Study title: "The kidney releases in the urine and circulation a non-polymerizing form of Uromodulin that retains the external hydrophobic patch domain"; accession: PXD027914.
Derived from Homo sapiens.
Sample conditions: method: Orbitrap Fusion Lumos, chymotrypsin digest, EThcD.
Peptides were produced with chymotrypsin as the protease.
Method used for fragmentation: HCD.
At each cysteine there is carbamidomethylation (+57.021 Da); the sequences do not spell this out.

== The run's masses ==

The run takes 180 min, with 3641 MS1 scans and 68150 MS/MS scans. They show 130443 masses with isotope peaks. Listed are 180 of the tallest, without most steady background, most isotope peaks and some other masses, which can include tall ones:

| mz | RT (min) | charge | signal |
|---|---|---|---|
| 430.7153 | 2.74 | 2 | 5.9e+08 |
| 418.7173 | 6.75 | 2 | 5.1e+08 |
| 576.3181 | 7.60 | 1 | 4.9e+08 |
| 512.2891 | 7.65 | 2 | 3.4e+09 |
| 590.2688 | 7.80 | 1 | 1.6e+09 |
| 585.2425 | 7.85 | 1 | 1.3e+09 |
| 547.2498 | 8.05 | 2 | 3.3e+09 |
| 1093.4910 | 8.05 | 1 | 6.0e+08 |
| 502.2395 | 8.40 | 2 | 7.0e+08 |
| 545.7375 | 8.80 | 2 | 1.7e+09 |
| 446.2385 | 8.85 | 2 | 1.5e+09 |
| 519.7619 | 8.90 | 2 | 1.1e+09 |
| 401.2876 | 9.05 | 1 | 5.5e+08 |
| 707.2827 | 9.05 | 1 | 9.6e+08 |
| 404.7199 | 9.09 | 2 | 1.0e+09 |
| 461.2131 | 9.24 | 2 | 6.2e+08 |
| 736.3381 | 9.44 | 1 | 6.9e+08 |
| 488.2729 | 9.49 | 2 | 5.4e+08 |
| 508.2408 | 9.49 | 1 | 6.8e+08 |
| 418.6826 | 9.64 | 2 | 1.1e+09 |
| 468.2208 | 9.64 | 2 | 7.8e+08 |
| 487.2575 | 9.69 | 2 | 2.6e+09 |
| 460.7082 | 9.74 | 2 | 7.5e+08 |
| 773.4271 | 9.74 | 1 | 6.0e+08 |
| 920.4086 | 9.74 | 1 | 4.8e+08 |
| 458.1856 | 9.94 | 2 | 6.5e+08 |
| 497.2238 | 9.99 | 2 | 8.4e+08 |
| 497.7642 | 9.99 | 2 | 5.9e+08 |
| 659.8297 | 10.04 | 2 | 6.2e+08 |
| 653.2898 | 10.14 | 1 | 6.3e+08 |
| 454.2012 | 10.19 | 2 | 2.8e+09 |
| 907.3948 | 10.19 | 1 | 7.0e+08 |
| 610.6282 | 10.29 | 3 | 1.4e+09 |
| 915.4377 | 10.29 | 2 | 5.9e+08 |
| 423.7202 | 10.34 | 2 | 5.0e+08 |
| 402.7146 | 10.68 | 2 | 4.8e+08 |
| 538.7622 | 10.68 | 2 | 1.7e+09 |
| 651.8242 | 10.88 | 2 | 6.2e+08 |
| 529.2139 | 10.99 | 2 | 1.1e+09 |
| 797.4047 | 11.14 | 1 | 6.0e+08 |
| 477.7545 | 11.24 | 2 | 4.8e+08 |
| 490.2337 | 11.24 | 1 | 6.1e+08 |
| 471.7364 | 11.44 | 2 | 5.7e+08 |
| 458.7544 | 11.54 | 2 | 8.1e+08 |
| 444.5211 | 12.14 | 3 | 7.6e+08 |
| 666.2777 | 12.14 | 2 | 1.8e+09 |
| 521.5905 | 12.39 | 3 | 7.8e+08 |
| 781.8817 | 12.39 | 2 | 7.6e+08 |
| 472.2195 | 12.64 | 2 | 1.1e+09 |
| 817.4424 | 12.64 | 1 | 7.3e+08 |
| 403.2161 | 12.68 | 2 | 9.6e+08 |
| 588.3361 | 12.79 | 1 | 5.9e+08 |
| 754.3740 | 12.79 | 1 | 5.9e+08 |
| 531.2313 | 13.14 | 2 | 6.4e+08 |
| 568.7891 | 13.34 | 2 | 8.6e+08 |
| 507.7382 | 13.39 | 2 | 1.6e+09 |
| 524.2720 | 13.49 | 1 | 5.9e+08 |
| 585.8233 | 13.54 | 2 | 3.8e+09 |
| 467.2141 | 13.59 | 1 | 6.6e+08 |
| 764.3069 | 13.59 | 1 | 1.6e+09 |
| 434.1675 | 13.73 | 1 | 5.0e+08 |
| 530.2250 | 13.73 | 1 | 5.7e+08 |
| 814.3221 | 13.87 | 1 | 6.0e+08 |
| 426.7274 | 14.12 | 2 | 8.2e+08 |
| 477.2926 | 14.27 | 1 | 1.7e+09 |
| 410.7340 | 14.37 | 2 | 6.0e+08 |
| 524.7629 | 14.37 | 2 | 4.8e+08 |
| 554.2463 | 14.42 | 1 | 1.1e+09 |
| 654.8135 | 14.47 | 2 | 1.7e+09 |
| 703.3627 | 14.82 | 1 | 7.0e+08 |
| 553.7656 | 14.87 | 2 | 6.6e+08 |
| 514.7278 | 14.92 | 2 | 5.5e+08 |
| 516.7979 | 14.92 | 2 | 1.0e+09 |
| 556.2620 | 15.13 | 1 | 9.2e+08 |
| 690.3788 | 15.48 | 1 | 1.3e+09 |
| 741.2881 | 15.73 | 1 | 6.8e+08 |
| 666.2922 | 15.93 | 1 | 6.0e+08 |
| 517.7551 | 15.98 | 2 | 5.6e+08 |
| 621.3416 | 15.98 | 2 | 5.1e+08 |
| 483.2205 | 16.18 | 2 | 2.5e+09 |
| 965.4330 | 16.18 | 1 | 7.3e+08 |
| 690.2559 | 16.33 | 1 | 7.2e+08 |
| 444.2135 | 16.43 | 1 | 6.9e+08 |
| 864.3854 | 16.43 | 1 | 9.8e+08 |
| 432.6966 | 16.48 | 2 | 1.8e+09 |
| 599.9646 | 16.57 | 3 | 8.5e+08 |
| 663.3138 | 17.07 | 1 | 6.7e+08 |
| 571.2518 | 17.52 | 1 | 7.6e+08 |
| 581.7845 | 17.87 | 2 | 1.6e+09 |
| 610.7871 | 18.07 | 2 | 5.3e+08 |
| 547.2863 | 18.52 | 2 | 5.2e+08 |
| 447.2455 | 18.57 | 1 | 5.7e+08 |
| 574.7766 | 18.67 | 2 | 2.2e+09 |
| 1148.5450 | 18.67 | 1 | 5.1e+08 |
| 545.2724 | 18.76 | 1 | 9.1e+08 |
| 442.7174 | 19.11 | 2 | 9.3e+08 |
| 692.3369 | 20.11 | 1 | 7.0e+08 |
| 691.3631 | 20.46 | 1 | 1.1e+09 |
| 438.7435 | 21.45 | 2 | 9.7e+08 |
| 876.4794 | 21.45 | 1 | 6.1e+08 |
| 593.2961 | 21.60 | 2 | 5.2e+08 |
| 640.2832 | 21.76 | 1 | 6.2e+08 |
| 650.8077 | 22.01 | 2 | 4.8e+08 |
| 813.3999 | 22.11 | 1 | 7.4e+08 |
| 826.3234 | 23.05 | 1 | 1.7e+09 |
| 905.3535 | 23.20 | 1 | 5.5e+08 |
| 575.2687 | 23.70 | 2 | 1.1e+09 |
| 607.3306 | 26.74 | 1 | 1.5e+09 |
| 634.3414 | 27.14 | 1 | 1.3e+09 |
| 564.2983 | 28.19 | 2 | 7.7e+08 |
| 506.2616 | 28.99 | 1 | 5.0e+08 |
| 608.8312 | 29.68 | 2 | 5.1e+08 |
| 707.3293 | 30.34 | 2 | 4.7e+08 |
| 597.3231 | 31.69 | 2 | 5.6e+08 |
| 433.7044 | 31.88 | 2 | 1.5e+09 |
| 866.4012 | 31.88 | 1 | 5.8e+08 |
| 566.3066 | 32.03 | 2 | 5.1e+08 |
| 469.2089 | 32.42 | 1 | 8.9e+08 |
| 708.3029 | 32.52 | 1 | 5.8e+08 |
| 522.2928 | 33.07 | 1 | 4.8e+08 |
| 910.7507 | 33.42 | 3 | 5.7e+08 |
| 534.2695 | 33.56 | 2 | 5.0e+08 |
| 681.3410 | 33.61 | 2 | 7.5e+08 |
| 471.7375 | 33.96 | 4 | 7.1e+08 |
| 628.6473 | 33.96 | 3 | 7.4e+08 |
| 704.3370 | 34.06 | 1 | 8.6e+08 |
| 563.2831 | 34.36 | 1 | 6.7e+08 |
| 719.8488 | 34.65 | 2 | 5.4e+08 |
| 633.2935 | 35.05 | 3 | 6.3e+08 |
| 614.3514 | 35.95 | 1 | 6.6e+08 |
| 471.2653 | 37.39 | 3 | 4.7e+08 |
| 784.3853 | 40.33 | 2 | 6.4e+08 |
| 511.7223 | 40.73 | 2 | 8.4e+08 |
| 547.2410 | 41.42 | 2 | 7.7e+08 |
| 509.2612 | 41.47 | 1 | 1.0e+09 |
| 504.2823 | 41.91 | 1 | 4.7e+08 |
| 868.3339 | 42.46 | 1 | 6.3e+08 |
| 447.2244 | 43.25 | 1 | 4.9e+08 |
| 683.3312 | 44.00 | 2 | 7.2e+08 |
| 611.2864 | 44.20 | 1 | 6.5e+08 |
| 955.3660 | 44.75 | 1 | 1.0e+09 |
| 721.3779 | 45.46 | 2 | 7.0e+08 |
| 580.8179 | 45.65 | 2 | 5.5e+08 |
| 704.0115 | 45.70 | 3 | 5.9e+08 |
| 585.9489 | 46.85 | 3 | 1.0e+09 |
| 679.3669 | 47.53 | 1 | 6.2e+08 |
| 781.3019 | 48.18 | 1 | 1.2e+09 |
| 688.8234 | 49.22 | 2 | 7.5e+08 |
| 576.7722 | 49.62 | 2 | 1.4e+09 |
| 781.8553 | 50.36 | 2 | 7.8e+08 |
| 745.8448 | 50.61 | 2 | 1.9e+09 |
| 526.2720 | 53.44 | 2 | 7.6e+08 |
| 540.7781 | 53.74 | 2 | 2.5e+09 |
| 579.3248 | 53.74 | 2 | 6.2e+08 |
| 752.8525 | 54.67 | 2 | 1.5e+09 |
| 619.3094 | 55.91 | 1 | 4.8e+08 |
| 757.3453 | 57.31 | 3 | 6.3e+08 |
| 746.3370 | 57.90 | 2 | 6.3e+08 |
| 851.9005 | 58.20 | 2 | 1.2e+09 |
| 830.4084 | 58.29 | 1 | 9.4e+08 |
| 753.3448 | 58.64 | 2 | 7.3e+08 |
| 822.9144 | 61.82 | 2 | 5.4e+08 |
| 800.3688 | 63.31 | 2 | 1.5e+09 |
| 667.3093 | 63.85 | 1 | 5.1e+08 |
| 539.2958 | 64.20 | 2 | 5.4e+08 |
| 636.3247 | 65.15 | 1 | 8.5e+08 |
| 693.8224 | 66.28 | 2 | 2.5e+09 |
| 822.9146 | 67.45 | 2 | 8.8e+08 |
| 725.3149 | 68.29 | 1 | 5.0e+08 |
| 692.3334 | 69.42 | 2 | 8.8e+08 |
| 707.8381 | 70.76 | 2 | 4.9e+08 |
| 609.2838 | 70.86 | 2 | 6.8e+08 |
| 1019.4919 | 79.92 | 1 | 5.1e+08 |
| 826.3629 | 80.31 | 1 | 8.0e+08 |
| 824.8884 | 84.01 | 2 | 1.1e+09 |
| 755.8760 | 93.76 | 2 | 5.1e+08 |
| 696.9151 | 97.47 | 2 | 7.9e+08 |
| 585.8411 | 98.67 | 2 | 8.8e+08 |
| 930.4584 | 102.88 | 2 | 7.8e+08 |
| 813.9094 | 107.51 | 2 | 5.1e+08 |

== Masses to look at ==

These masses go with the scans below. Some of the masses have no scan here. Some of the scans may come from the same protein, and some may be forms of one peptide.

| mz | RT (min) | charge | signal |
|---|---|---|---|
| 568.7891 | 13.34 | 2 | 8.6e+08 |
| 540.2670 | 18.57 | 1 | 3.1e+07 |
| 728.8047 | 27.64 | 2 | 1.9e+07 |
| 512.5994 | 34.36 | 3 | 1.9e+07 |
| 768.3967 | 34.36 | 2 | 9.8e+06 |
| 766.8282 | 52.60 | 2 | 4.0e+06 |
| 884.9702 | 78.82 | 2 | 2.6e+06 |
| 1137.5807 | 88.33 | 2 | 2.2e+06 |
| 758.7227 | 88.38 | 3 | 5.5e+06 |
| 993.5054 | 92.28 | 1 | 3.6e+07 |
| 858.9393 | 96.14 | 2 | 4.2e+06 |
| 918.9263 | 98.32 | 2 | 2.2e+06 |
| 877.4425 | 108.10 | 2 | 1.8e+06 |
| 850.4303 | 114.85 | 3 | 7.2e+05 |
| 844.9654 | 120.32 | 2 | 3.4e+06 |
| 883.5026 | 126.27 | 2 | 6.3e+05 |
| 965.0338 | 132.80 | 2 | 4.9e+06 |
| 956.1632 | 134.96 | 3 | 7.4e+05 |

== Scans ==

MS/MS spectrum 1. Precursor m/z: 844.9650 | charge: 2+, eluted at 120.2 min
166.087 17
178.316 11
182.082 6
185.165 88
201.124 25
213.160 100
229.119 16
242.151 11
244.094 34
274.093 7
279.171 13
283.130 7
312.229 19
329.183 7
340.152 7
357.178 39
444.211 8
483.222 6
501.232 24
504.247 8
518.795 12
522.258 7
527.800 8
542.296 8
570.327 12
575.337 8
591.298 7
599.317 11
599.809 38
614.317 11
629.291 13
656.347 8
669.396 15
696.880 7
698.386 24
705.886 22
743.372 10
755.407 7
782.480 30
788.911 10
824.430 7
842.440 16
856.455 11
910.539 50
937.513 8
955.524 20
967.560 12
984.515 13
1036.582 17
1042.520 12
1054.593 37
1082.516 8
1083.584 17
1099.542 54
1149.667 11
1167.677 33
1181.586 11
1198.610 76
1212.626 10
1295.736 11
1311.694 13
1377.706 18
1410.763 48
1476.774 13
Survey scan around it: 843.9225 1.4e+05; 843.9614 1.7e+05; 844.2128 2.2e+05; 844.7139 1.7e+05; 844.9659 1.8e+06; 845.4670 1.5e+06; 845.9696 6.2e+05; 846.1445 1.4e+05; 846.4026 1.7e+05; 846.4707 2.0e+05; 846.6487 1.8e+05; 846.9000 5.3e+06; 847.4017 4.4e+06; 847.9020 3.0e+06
Matched peaks: 166.087 = y1, 185.165 = a2, 201.124 = int SL, 213.160 = b2, 229.119 = int DI, 242.151 = int IQ, 244.094 = int QD, 279.171 = y2, 312.229 = b3, 329.183 = int SLQ, 357.178 = int DIQ, 444.211 = int SLQD, 504.247 = y4-18, 518.795 = b11-18^2+, 522.258 = y4, 527.800 = b11^2+, 575.337 = b12-18^2+, 669.396 = b7, 696.880 = b14-18^2+, 705.886 = b14^2+, 782.480 = b8, 910.539 = b9, 967.560 = b10, 1036.582 = b11-18, 1054.593 = b11, 1149.667 = b12-18, 1167.677 = b12, 1295.736 = b13, 1377.706 = y13, 1410.763 = b14, 1476.774 = y14
Matches:
1) VIVGGKDIQGSLQDIF (99%)

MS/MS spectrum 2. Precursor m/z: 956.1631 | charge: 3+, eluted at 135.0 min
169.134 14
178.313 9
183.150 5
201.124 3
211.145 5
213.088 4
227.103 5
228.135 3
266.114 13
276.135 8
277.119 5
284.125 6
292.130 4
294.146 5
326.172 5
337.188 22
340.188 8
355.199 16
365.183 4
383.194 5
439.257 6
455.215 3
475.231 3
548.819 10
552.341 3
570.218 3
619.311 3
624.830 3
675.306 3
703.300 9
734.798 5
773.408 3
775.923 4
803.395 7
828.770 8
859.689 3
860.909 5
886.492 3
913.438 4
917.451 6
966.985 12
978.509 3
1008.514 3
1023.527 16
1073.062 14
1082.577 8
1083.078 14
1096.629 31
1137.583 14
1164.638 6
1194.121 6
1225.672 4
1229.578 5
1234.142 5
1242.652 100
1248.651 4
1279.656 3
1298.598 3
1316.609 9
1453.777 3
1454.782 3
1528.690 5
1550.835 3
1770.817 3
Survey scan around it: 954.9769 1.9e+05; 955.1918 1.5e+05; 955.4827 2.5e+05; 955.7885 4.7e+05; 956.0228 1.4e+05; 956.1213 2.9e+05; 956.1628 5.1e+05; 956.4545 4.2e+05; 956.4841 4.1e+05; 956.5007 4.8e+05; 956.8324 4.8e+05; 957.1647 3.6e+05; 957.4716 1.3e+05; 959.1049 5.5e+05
Matched peaks: 183.150 = int PL-28, 211.145 = int PL, 266.114 = b3-18, 284.125 = b3, 340.188 = int PLE, 355.199 = a4, 365.183 = b4-18, 383.194 = b4, 439.257 = int VPLE, 552.341 = int PLEVI, 624.830 = y10^2+, 803.395 = y13^2+, 860.909 = y14^2+, 917.451 = y15^2+, 966.985 = y16^2+, 978.509 = y8, 1023.527 = y17^2+, 1073.062 = y18^2+, 1137.583 = y19^2+, 1194.121 = y20^2+, 1234.142 = y21-17^2+, 1242.652 = y21^2+, 1248.651 = y10
Matches:
1) EGPVPLEVIVIDQNDNRPIFREGPY (98%)

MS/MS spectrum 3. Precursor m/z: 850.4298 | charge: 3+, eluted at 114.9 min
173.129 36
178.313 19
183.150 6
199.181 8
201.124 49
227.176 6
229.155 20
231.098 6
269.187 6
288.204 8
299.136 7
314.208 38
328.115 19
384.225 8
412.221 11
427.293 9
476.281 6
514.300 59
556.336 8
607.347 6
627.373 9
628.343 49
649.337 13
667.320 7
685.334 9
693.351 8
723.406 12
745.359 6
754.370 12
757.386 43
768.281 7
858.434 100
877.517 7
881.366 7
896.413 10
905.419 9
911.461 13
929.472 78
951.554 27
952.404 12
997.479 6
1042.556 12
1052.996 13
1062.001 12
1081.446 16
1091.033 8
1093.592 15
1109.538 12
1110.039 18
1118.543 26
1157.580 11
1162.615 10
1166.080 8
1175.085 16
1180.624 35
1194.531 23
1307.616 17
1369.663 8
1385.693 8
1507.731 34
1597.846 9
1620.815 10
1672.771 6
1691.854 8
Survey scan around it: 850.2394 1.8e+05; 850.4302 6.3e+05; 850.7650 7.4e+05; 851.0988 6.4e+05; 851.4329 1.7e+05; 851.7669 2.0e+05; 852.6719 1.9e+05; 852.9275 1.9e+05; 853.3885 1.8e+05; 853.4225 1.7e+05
Matched peaks: 173.129 = a2, 199.181 = int LI-28, 201.124 = b2, 227.176 = int LI, 231.098 = int TE, 288.204 = y2, 314.208 = b3, 328.115 = int PDD, 427.293 = b4, 514.300 = y4, 556.336 = b5, 627.373 = b6, 628.343 = y5, 685.334 = y12^2+, 745.359 = b14-18^2+, 754.370 = b14^2+, 757.386 = y6, 858.434 = y7, 877.517 = b8, 896.413 = y16-18^2+, 905.419 = y16^2+, 911.461 = y8-18, 929.472 = y8, 997.479 = y18^2+, 1042.556 = y9, 1052.996 = y19-18^2+, 1062.001 = y19^2+, 1093.592 = b10, 1109.538 = y20-18^2+, 1110.039 = y20-17^2+, 1118.543 = y20^2+, 1157.580 = y10, 1162.615 = b11-18, 1166.080 = y21-18^2+, 1175.085 = y21^2+, 1180.624 = b11, 1369.663 = y12, 1507.731 = b14, 1620.815 = b15, 1672.771 = y15, 1691.854 = b16
Matches:
1) SLIIEALHTDSPDDLATENPERL (99%)

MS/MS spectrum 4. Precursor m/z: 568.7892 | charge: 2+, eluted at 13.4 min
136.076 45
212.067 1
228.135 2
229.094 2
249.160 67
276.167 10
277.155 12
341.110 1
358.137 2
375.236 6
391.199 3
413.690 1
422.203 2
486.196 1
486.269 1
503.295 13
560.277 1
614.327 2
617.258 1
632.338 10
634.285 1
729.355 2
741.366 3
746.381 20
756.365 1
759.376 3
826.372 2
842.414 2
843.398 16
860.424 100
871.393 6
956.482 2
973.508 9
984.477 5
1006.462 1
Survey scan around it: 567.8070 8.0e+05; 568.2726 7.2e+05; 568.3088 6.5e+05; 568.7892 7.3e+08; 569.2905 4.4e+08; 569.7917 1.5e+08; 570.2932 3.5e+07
Matched peaks: 136.076 = immonium Y, 228.135 = int IN, 229.094 = int NN, 249.160 = a2, 276.167 = y2, 277.155 = b2, 358.137 = int NNE, 375.236 = y3, 391.199 = b3, 422.203 = y7-17^2+, 486.196 = int NNEQ, 486.269 = y4-17, 503.295 = y4, 560.277 = precursor-17^2+, 614.327 = y5-18, 617.258 = b5-17, 632.338 = y5, 634.285 = b5, 729.355 = y6-17, 746.381 = y6, 842.414 = y7-18, 843.398 = b7-18, 860.424 = y7, 956.482 = y8-17, 973.508 = y8
Matches:
1) YINNEQVRT (99%)

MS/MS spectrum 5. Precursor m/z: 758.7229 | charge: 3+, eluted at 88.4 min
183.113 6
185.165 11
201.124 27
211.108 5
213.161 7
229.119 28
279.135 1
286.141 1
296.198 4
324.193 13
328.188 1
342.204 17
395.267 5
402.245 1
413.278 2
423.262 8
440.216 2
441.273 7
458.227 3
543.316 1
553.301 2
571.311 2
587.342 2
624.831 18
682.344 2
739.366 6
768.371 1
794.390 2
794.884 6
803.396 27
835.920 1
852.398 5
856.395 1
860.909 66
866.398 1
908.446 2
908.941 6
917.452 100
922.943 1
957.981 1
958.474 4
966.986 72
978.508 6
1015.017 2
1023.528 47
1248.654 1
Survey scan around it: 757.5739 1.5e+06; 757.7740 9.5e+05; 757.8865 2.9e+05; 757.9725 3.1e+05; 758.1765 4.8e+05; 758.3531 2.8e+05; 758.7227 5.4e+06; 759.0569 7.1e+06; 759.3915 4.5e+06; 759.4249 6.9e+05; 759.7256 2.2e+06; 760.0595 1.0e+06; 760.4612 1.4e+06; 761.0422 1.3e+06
Compared with scan 2, this peptide measures about 592.32 Da lighter. Recurring here: scan 2's y8, y10, y10^2+, y13^2+, y14^2+, y15^2+, y16^2+ and y17^2+.
Matched peaks: 185.165 = int VI-28, 201.124 = a2, 211.108 = b2-18, 213.161 = int VI, 229.119 = b2, 279.135 = y2, 324.193 = b3-18, 328.188 = int VID, 342.204 = b3, 413.278 = a4, 423.262 = b4-18, 441.273 = b4, 624.831 = y10^2+, 682.344 = y11^2+, 739.366 = y12^2+, 768.371 = y6, 794.390 = y13-18^2+, 794.884 = y13-17^2+, 803.396 = y13^2+, 852.398 = y14-17^2+, 860.909 = y14^2+, 908.446 = y15-18^2+, 908.941 = y15-17^2+, 917.452 = y15^2+, 957.981 = y16-18^2+, 958.474 = y16-17^2+, 966.986 = y16^2+, 978.508 = y8, 1015.017 = y17-17^2+, 1023.528 = y17^2+, 1248.654 = y10
Matches:
1) EVIVIDQNDNRPIFREGPY (99%)

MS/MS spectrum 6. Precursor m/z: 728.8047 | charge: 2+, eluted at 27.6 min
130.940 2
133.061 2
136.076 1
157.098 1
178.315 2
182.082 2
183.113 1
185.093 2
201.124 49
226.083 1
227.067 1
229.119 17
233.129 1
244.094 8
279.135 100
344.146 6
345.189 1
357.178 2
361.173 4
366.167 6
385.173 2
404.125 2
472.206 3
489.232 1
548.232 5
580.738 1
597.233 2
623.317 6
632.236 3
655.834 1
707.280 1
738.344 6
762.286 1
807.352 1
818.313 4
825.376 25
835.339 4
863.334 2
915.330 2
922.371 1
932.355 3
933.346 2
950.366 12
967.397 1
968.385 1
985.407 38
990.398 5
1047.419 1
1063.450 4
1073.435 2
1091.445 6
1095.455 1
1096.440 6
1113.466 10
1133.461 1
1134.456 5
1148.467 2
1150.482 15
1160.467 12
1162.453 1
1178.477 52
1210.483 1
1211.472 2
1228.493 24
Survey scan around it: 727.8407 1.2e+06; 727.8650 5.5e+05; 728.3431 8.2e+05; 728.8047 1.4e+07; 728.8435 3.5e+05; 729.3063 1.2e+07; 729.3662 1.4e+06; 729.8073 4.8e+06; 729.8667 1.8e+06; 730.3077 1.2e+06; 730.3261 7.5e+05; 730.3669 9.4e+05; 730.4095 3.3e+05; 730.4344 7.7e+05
Matched peaks: 136.076 = immonium Y, 157.098 = int SP-28, 182.082 = y1, 185.093 = int SP, 201.124 = a2, 229.119 = b2, 244.094 = int DQ, 279.135 = y2, 344.146 = b3, 345.189 = int RTS, 357.178 = int IDQ, 366.167 = y3, 404.125 = int DQC, 472.206 = b4, 548.232 = y9-18^2+, 580.738 = b10-18^2+, 623.317 = y5, 632.236 = b5, 738.344 = y6, 825.376 = y7, 967.397 = y8-18, 968.385 = y8-17, 985.407 = y8, 990.398 = b8, 1063.450 = a9, 1073.435 = b9-18, 1091.445 = b9, 1095.455 = y9-18, 1096.440 = y9-17, 1113.466 = y9, 1150.482 = a10, 1160.467 = b10-18, 1178.477 = b10, 1210.483 = y10-18, 1211.472 = y10-17, 1228.493 = y10
Matches:
1) DIDQCSDRTSPY (99%)

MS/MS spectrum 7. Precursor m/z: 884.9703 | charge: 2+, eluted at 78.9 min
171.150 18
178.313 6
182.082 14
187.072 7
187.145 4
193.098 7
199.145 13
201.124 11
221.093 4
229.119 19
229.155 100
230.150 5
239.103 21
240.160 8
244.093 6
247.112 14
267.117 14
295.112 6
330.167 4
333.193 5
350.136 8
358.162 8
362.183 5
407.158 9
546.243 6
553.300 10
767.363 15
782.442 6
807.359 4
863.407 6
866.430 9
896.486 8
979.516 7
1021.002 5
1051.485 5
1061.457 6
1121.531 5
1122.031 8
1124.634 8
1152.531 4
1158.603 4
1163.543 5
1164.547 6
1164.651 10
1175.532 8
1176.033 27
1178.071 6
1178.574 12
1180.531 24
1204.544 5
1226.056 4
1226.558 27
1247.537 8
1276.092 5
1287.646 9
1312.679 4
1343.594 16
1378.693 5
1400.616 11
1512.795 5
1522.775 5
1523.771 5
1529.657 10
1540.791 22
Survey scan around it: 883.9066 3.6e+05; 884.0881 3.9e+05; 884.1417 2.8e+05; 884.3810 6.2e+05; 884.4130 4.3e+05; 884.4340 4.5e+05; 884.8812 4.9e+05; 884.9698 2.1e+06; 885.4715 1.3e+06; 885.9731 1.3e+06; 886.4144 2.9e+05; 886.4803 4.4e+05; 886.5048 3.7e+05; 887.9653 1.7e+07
Matched peaks: 201.124 = a2, 229.119 = b2, 229.155 = y2, 330.167 = b3, 546.243 = b5, 1124.634 = y11, 1158.603 = b11, 1287.646 = b12, 1512.795 = a15, 1522.775 = b15-18, 1523.771 = b15-17, 1540.791 = b15
Matches:
1) VETTDVNGKTLEGPVPL (90%)

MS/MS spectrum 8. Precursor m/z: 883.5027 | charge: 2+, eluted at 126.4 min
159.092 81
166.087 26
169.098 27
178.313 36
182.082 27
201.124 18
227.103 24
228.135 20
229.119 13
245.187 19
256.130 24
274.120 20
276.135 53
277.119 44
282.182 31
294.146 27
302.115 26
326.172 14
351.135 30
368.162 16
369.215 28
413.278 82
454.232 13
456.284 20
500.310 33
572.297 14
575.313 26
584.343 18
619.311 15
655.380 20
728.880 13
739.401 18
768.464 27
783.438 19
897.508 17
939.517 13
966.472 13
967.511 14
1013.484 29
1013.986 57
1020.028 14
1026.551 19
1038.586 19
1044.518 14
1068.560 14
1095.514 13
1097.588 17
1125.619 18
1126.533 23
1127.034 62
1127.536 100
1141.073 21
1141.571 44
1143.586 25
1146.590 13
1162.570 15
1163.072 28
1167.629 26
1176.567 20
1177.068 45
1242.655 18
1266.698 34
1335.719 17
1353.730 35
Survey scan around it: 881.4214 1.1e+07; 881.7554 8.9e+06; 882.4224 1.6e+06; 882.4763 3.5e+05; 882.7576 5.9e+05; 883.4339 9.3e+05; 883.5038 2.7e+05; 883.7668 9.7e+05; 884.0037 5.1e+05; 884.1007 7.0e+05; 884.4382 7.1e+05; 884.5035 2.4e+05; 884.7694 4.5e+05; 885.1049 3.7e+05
Matched peaks: 201.124 = a2, 229.119 = b2, 245.187 = y2, 256.130 = int SPA, 282.182 = int PAL, 326.172 = b3, 369.215 = int SPAL, 413.278 = y4, 500.310 = y5, 575.313 = b11-18^2+, 939.517 = a9, 967.511 = b9, 1068.560 = b10, 1167.629 = b11, 1266.698 = b12, 1335.719 = b13-18, 1353.730 = b13
Matches:
1) IDPEKGDIVTVVSPALL (99%)

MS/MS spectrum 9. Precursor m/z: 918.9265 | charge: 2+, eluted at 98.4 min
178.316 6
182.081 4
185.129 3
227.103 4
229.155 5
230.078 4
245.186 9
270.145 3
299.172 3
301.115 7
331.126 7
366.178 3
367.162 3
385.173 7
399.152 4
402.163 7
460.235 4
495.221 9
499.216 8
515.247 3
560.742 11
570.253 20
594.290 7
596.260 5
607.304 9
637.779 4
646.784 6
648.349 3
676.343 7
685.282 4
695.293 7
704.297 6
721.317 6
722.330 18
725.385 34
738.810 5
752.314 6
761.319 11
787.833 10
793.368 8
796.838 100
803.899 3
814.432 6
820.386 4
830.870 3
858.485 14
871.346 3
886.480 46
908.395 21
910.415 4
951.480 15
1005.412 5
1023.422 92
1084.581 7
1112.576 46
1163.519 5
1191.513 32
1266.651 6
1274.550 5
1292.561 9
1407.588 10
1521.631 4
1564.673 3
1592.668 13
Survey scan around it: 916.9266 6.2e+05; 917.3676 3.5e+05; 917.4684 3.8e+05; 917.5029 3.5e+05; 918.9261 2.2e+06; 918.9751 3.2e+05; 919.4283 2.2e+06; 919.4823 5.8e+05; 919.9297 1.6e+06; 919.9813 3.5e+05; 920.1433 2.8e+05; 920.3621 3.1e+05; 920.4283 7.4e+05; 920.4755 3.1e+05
Matched peaks: 185.129 = int AL, 230.078 = int DN, 245.186 = y2, 270.145 = int PAT, 299.172 = int NAL, 301.115 = int DNA, 331.126 = int TDN, 385.173 = int DPAT, 399.152 = int ADDP, 402.163 = int ATDN, 460.235 = b4, 499.216 = int PATDN, 560.742 = b10^2+, 570.253 = int PATDNA, 596.260 = b11^2+, 607.304 = b5, 637.779 = b12-18^2+, 646.784 = b12^2+, 695.293 = b13-18^2+, 704.297 = b13^2+, 722.330 = b6, 752.314 = b14-18^2+, 761.319 = b14^2+, 787.833 = b15-18^2+, 793.368 = b7, 796.838 = b15^2+, 814.432 = y8, 908.395 = b8, 910.415 = precursor-17^2+, 1005.412 = b9-18, 1023.422 = b9, 1163.519 = a11, 1191.513 = b11, 1274.550 = b12-18, 1292.561 = b12, 1407.588 = b13, 1521.631 = b14, 1564.673 = a15, 1592.668 = b15
Matches:
1) RMTAFDADDPATDNALL (99%)

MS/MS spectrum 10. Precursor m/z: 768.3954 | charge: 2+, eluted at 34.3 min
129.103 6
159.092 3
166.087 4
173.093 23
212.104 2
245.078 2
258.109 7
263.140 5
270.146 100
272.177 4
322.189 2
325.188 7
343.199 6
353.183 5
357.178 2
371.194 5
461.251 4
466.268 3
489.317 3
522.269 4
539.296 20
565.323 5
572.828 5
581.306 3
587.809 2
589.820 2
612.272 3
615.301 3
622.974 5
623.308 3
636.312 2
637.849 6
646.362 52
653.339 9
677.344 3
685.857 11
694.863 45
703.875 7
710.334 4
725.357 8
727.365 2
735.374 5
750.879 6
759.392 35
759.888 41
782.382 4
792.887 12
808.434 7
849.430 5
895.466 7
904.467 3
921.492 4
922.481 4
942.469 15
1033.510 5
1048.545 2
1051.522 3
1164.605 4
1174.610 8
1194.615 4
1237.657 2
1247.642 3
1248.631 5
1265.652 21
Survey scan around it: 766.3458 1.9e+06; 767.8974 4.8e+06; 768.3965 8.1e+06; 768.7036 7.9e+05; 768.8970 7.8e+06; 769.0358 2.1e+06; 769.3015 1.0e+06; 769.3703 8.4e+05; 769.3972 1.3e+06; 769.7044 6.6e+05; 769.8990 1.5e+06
Matched peaks: 166.087 = y1, 245.078 = b2, 322.189 = y2, 357.178 = int ENL, 461.251 = y7^2+, 565.323 = y4, 581.306 = y9-17^2+, 589.820 = y9^2+, 615.301 = b5, 637.849 = y10-17^2+, 646.362 = y10^2+, 677.344 = y5-17, 685.857 = b11^2+, 703.875 = y11^2+, 759.392 = precursor-18^2+, 759.888 = precursor-17^2+, 904.467 = y7-17, 921.492 = y7, 1033.510 = y8-17
Matches:
1) EDIKENLESRRF (99%)

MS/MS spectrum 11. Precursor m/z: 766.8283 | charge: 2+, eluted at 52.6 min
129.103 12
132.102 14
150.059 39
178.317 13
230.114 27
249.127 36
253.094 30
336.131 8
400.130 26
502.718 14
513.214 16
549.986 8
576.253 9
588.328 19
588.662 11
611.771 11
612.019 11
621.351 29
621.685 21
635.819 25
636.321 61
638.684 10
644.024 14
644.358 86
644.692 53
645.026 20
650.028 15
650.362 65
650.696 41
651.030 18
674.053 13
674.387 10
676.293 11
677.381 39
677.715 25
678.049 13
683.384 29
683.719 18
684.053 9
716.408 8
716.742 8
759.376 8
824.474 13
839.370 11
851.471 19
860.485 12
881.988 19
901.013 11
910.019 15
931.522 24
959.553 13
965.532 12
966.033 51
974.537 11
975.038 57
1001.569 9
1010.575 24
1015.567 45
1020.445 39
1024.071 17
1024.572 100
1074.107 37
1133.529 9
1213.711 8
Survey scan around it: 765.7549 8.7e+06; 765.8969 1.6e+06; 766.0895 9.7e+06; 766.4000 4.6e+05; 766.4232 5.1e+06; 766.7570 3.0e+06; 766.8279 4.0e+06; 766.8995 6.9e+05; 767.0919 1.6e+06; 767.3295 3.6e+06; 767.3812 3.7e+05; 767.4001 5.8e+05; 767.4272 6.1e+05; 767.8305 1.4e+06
Matched peaks: 253.094 = b2, 336.131 = b3-64, 400.130 = b3, 502.718 = b9^2+, 513.214 = b4, 576.253 = b10^2+, 611.771 = b11^2+, 676.293 = b12^2+, 1020.445 = y9, 1133.529 = y10
Matches:
1) DHM(+15.99)LPGAEHFAEY (90%)

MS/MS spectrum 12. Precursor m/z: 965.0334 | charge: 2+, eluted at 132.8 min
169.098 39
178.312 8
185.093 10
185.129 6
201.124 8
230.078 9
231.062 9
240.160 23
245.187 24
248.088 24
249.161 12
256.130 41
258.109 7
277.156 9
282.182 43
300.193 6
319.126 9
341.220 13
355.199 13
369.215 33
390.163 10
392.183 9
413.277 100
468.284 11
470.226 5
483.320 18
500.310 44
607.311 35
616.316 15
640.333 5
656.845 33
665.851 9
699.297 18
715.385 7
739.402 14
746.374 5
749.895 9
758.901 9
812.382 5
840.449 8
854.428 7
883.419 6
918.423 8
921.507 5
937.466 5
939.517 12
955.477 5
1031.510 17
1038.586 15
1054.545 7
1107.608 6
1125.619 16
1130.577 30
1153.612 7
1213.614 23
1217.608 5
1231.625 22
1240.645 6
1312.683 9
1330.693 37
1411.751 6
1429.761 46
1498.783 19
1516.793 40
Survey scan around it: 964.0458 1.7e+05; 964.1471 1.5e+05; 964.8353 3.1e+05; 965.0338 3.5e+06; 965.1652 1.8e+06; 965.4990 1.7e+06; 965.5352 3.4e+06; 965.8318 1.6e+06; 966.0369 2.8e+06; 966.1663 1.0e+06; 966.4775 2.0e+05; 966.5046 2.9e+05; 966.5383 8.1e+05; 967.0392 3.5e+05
Relative to scan 8, the neutral mass is about 163.06 Da heavier. The peaks in common include scan 8's y2, y4 and y5. Moved by the same mass: that scan's b2 to 392.183 (b3 here), b9 to 1130.577 (b10 here), b10 to 1231.625 (b11 here), b11 to 1330.693 (b12 here), b12 to 1429.761 (b13 here).
Matched peaks: 169.098 = int PA, 185.093 = int SP, 185.129 = int AL, 201.124 = int VT, 245.187 = y2, 249.161 = a2, 256.130 = int SPA, 277.156 = b2, 282.182 = int PAL, 300.193 = int VTV, 355.199 = int PEK, 369.215 = int SPAL, 392.183 = b3, 413.277 = y4, 470.226 = int DPEK, 500.310 = y5, 607.311 = b11-18^2+, 616.316 = b11^2+, 640.333 = int PEKGDI, 656.845 = b12-18^2+, 665.851 = b12^2+, 715.385 = b13^2+, 746.374 = b6, 749.895 = b14-18^2+, 758.901 = b14^2+, 918.423 = b8, 1031.510 = b9, 1130.577 = b10, 1213.614 = b11-18, 1231.625 = b11, 1312.683 = b12-18, 1330.693 = b12, 1411.751 = b13-18, 1429.761 = b13, 1498.783 = b14-18, 1516.793 = b14
Matches:
1) YIDPEKGDIVTVVSPALL (99%)

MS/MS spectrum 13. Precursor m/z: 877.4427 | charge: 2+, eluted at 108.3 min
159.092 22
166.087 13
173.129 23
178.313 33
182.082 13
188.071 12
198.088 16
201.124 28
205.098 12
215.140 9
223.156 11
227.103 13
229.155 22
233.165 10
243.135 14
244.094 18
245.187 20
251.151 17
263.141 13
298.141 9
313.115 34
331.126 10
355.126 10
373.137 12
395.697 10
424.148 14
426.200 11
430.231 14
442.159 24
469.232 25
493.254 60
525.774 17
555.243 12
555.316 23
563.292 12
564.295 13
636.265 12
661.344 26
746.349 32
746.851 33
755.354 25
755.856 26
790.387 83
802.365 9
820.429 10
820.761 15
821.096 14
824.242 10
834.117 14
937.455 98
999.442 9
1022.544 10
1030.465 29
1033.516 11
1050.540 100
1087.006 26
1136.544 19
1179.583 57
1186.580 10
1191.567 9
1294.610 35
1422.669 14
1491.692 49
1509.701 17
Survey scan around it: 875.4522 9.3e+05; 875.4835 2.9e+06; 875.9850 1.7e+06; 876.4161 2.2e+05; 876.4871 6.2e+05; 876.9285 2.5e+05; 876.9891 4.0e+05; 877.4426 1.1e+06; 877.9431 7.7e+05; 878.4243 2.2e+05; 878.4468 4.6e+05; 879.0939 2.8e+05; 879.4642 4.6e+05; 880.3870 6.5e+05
Matched peaks: 173.129 = int SI-28, 201.124 = int SI, 215.140 = int IE-28, 223.156 = a2, 243.135 = int IE, 244.094 = int DQ, 245.187 = y2, 251.151 = b2, 298.141 = int PAE, 313.115 = int DQS-18, 331.126 = int DQS, 355.126 = int EDQ-18, 373.137 = int EDQ, 395.697 = b7^2+, 426.200 = int QPAE, 469.232 = b8^2+, 493.254 = b4, 525.774 = b9^2+, 661.344 = b6, 746.349 = b13-18^2+, 746.851 = b13-18^2+ 13C, 755.354 = b13^2+, 755.856 = b13^2+ 13C, 790.387 = b7, 937.455 = b8, 1022.544 = a9, 1033.516 = b9-17, 1050.540 = b9, 1179.583 = b10, 1294.610 = b11, 1422.669 = b12, 1491.692 = b13-18, 1509.701 = b13
Matches:
1) HINQPAEFIEDQSIL (99%)

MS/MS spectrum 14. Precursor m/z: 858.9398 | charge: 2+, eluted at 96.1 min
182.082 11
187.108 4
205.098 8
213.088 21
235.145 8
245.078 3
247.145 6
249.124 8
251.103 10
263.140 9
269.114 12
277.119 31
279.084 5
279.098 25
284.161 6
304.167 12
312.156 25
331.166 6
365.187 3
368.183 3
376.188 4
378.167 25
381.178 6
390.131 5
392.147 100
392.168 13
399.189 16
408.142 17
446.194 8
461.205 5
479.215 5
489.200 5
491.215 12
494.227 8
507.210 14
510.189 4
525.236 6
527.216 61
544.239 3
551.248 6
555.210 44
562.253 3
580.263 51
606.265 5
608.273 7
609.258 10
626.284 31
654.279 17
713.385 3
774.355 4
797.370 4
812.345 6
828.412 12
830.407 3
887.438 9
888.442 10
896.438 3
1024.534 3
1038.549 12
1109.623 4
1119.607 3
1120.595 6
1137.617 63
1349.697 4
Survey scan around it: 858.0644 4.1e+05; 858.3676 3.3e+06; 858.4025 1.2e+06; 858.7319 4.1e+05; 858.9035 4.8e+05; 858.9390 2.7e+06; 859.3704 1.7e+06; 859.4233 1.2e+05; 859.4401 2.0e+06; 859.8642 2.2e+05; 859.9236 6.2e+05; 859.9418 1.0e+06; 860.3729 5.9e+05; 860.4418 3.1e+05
Matched peaks: 182.082 = y1, 251.103 = y2-18, 269.114 = y2, 312.156 = int VPD, 368.183 = y3, 399.189 = int PDVS, 562.253 = y5-18, 580.263 = y5, 713.385 = b6, 828.412 = b7, 1038.549 = b9, 1109.623 = a10, 1119.607 = b10-18, 1120.595 = b10-17, 1137.617 = b10, 1349.697 = b12
Matches:
1) IKVENEDPLVPDVSY (99%)

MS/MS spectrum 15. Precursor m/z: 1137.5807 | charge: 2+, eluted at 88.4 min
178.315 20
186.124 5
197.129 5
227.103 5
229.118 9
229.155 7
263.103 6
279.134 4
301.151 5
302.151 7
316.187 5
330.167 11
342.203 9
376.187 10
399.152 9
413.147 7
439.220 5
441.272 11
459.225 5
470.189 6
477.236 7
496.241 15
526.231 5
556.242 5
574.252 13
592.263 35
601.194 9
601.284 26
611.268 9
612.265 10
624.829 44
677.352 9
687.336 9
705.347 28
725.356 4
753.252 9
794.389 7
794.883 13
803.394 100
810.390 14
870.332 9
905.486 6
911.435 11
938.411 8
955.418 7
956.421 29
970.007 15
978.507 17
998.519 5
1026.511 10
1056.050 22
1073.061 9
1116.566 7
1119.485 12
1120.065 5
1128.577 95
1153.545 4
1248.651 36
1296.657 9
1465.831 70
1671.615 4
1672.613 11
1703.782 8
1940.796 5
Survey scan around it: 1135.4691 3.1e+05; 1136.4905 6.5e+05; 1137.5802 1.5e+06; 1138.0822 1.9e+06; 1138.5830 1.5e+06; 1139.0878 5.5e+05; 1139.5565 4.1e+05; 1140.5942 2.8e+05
Same neutral mass as scan 5, in a different charge state and at about the same time. Shared peaks include that scan's b2, b3, b4, y2, y8, y10, y10^2+ and y13^2+.
Matched peaks: 229.118 = b2, 279.134 = y2, 342.203 = b3, 441.272 = b4, 624.829 = y10^2+, 794.389 = y13-18^2+, 794.883 = y13-17^2+, 803.394 = y13^2+, 905.486 = b15^2+, 970.007 = b16^2+, 978.507 = y8, 998.519 = b17^2+, 1026.511 = b9, 1073.061 = y18^2+, 1128.577 = precursor-18^2+, 1248.651 = y10, 1296.657 = b11, 1703.782 = y14-17
Matches:
1) EVIVIDQNDNRPIFREGPY (99%)

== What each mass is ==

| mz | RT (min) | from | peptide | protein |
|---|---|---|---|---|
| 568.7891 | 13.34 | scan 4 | YINNEQVRT | - |
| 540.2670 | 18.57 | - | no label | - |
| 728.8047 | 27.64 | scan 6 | DIDQCSDRTSPY | MPST |
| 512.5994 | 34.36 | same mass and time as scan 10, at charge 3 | EDIKENLESRRF | MPST |
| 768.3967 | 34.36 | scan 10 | EDIKENLESRRF | MPST |
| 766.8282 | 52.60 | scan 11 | DHM(+15.99)LPGAEHFAEY | MPST |
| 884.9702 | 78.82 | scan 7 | VETTDVNGKTLEGPVPL | CDH13 |
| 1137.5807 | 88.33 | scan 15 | EVIVIDQNDNRPIFREGPY | CDH13 |
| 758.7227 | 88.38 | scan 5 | EVIVIDQNDNRPIFREGPY | CDH13 |
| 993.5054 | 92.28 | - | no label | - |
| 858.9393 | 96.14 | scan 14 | IKVENEDPLVPDVSY | CDH13 |
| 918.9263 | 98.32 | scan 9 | RMTAFDADDPATDNALL | CDH13 |
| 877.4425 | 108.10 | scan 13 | HINQPAEFIEDQSIL | CDH13 |
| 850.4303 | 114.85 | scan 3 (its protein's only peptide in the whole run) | SLIIEALHTDSPDDLATENPERL | DLL1 (rests on one peptide) |
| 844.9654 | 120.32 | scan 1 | VIVGGKDIQGSLQDIF | CDH13 |
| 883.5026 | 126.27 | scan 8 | IDPEKGDIVTVVSPALL | CDH13 |
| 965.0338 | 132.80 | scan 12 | YIDPEKGDIVTVVSPALL | CDH13 |
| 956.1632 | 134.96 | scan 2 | EGPVPLEVIVIDQNDNRPIFREGPY | CDH13 |

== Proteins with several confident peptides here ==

- Scans 1, 2, 5, 7, 8, 9, 12, 13, 14 and 15: 9 peptides of Cadherin-13 (CDH13, P55290). These scans cover residues 37-51, 110-125, 215-250, 266-282, 300-317 and 442-456 of its 713 residues.
- Scans 6, 10 and 11: 3 peptides of 3-mercaptopyruvate sulfurtransferase (MPST, P25325). These scans cover residues 61-85 and 167-178 of its 297 residues.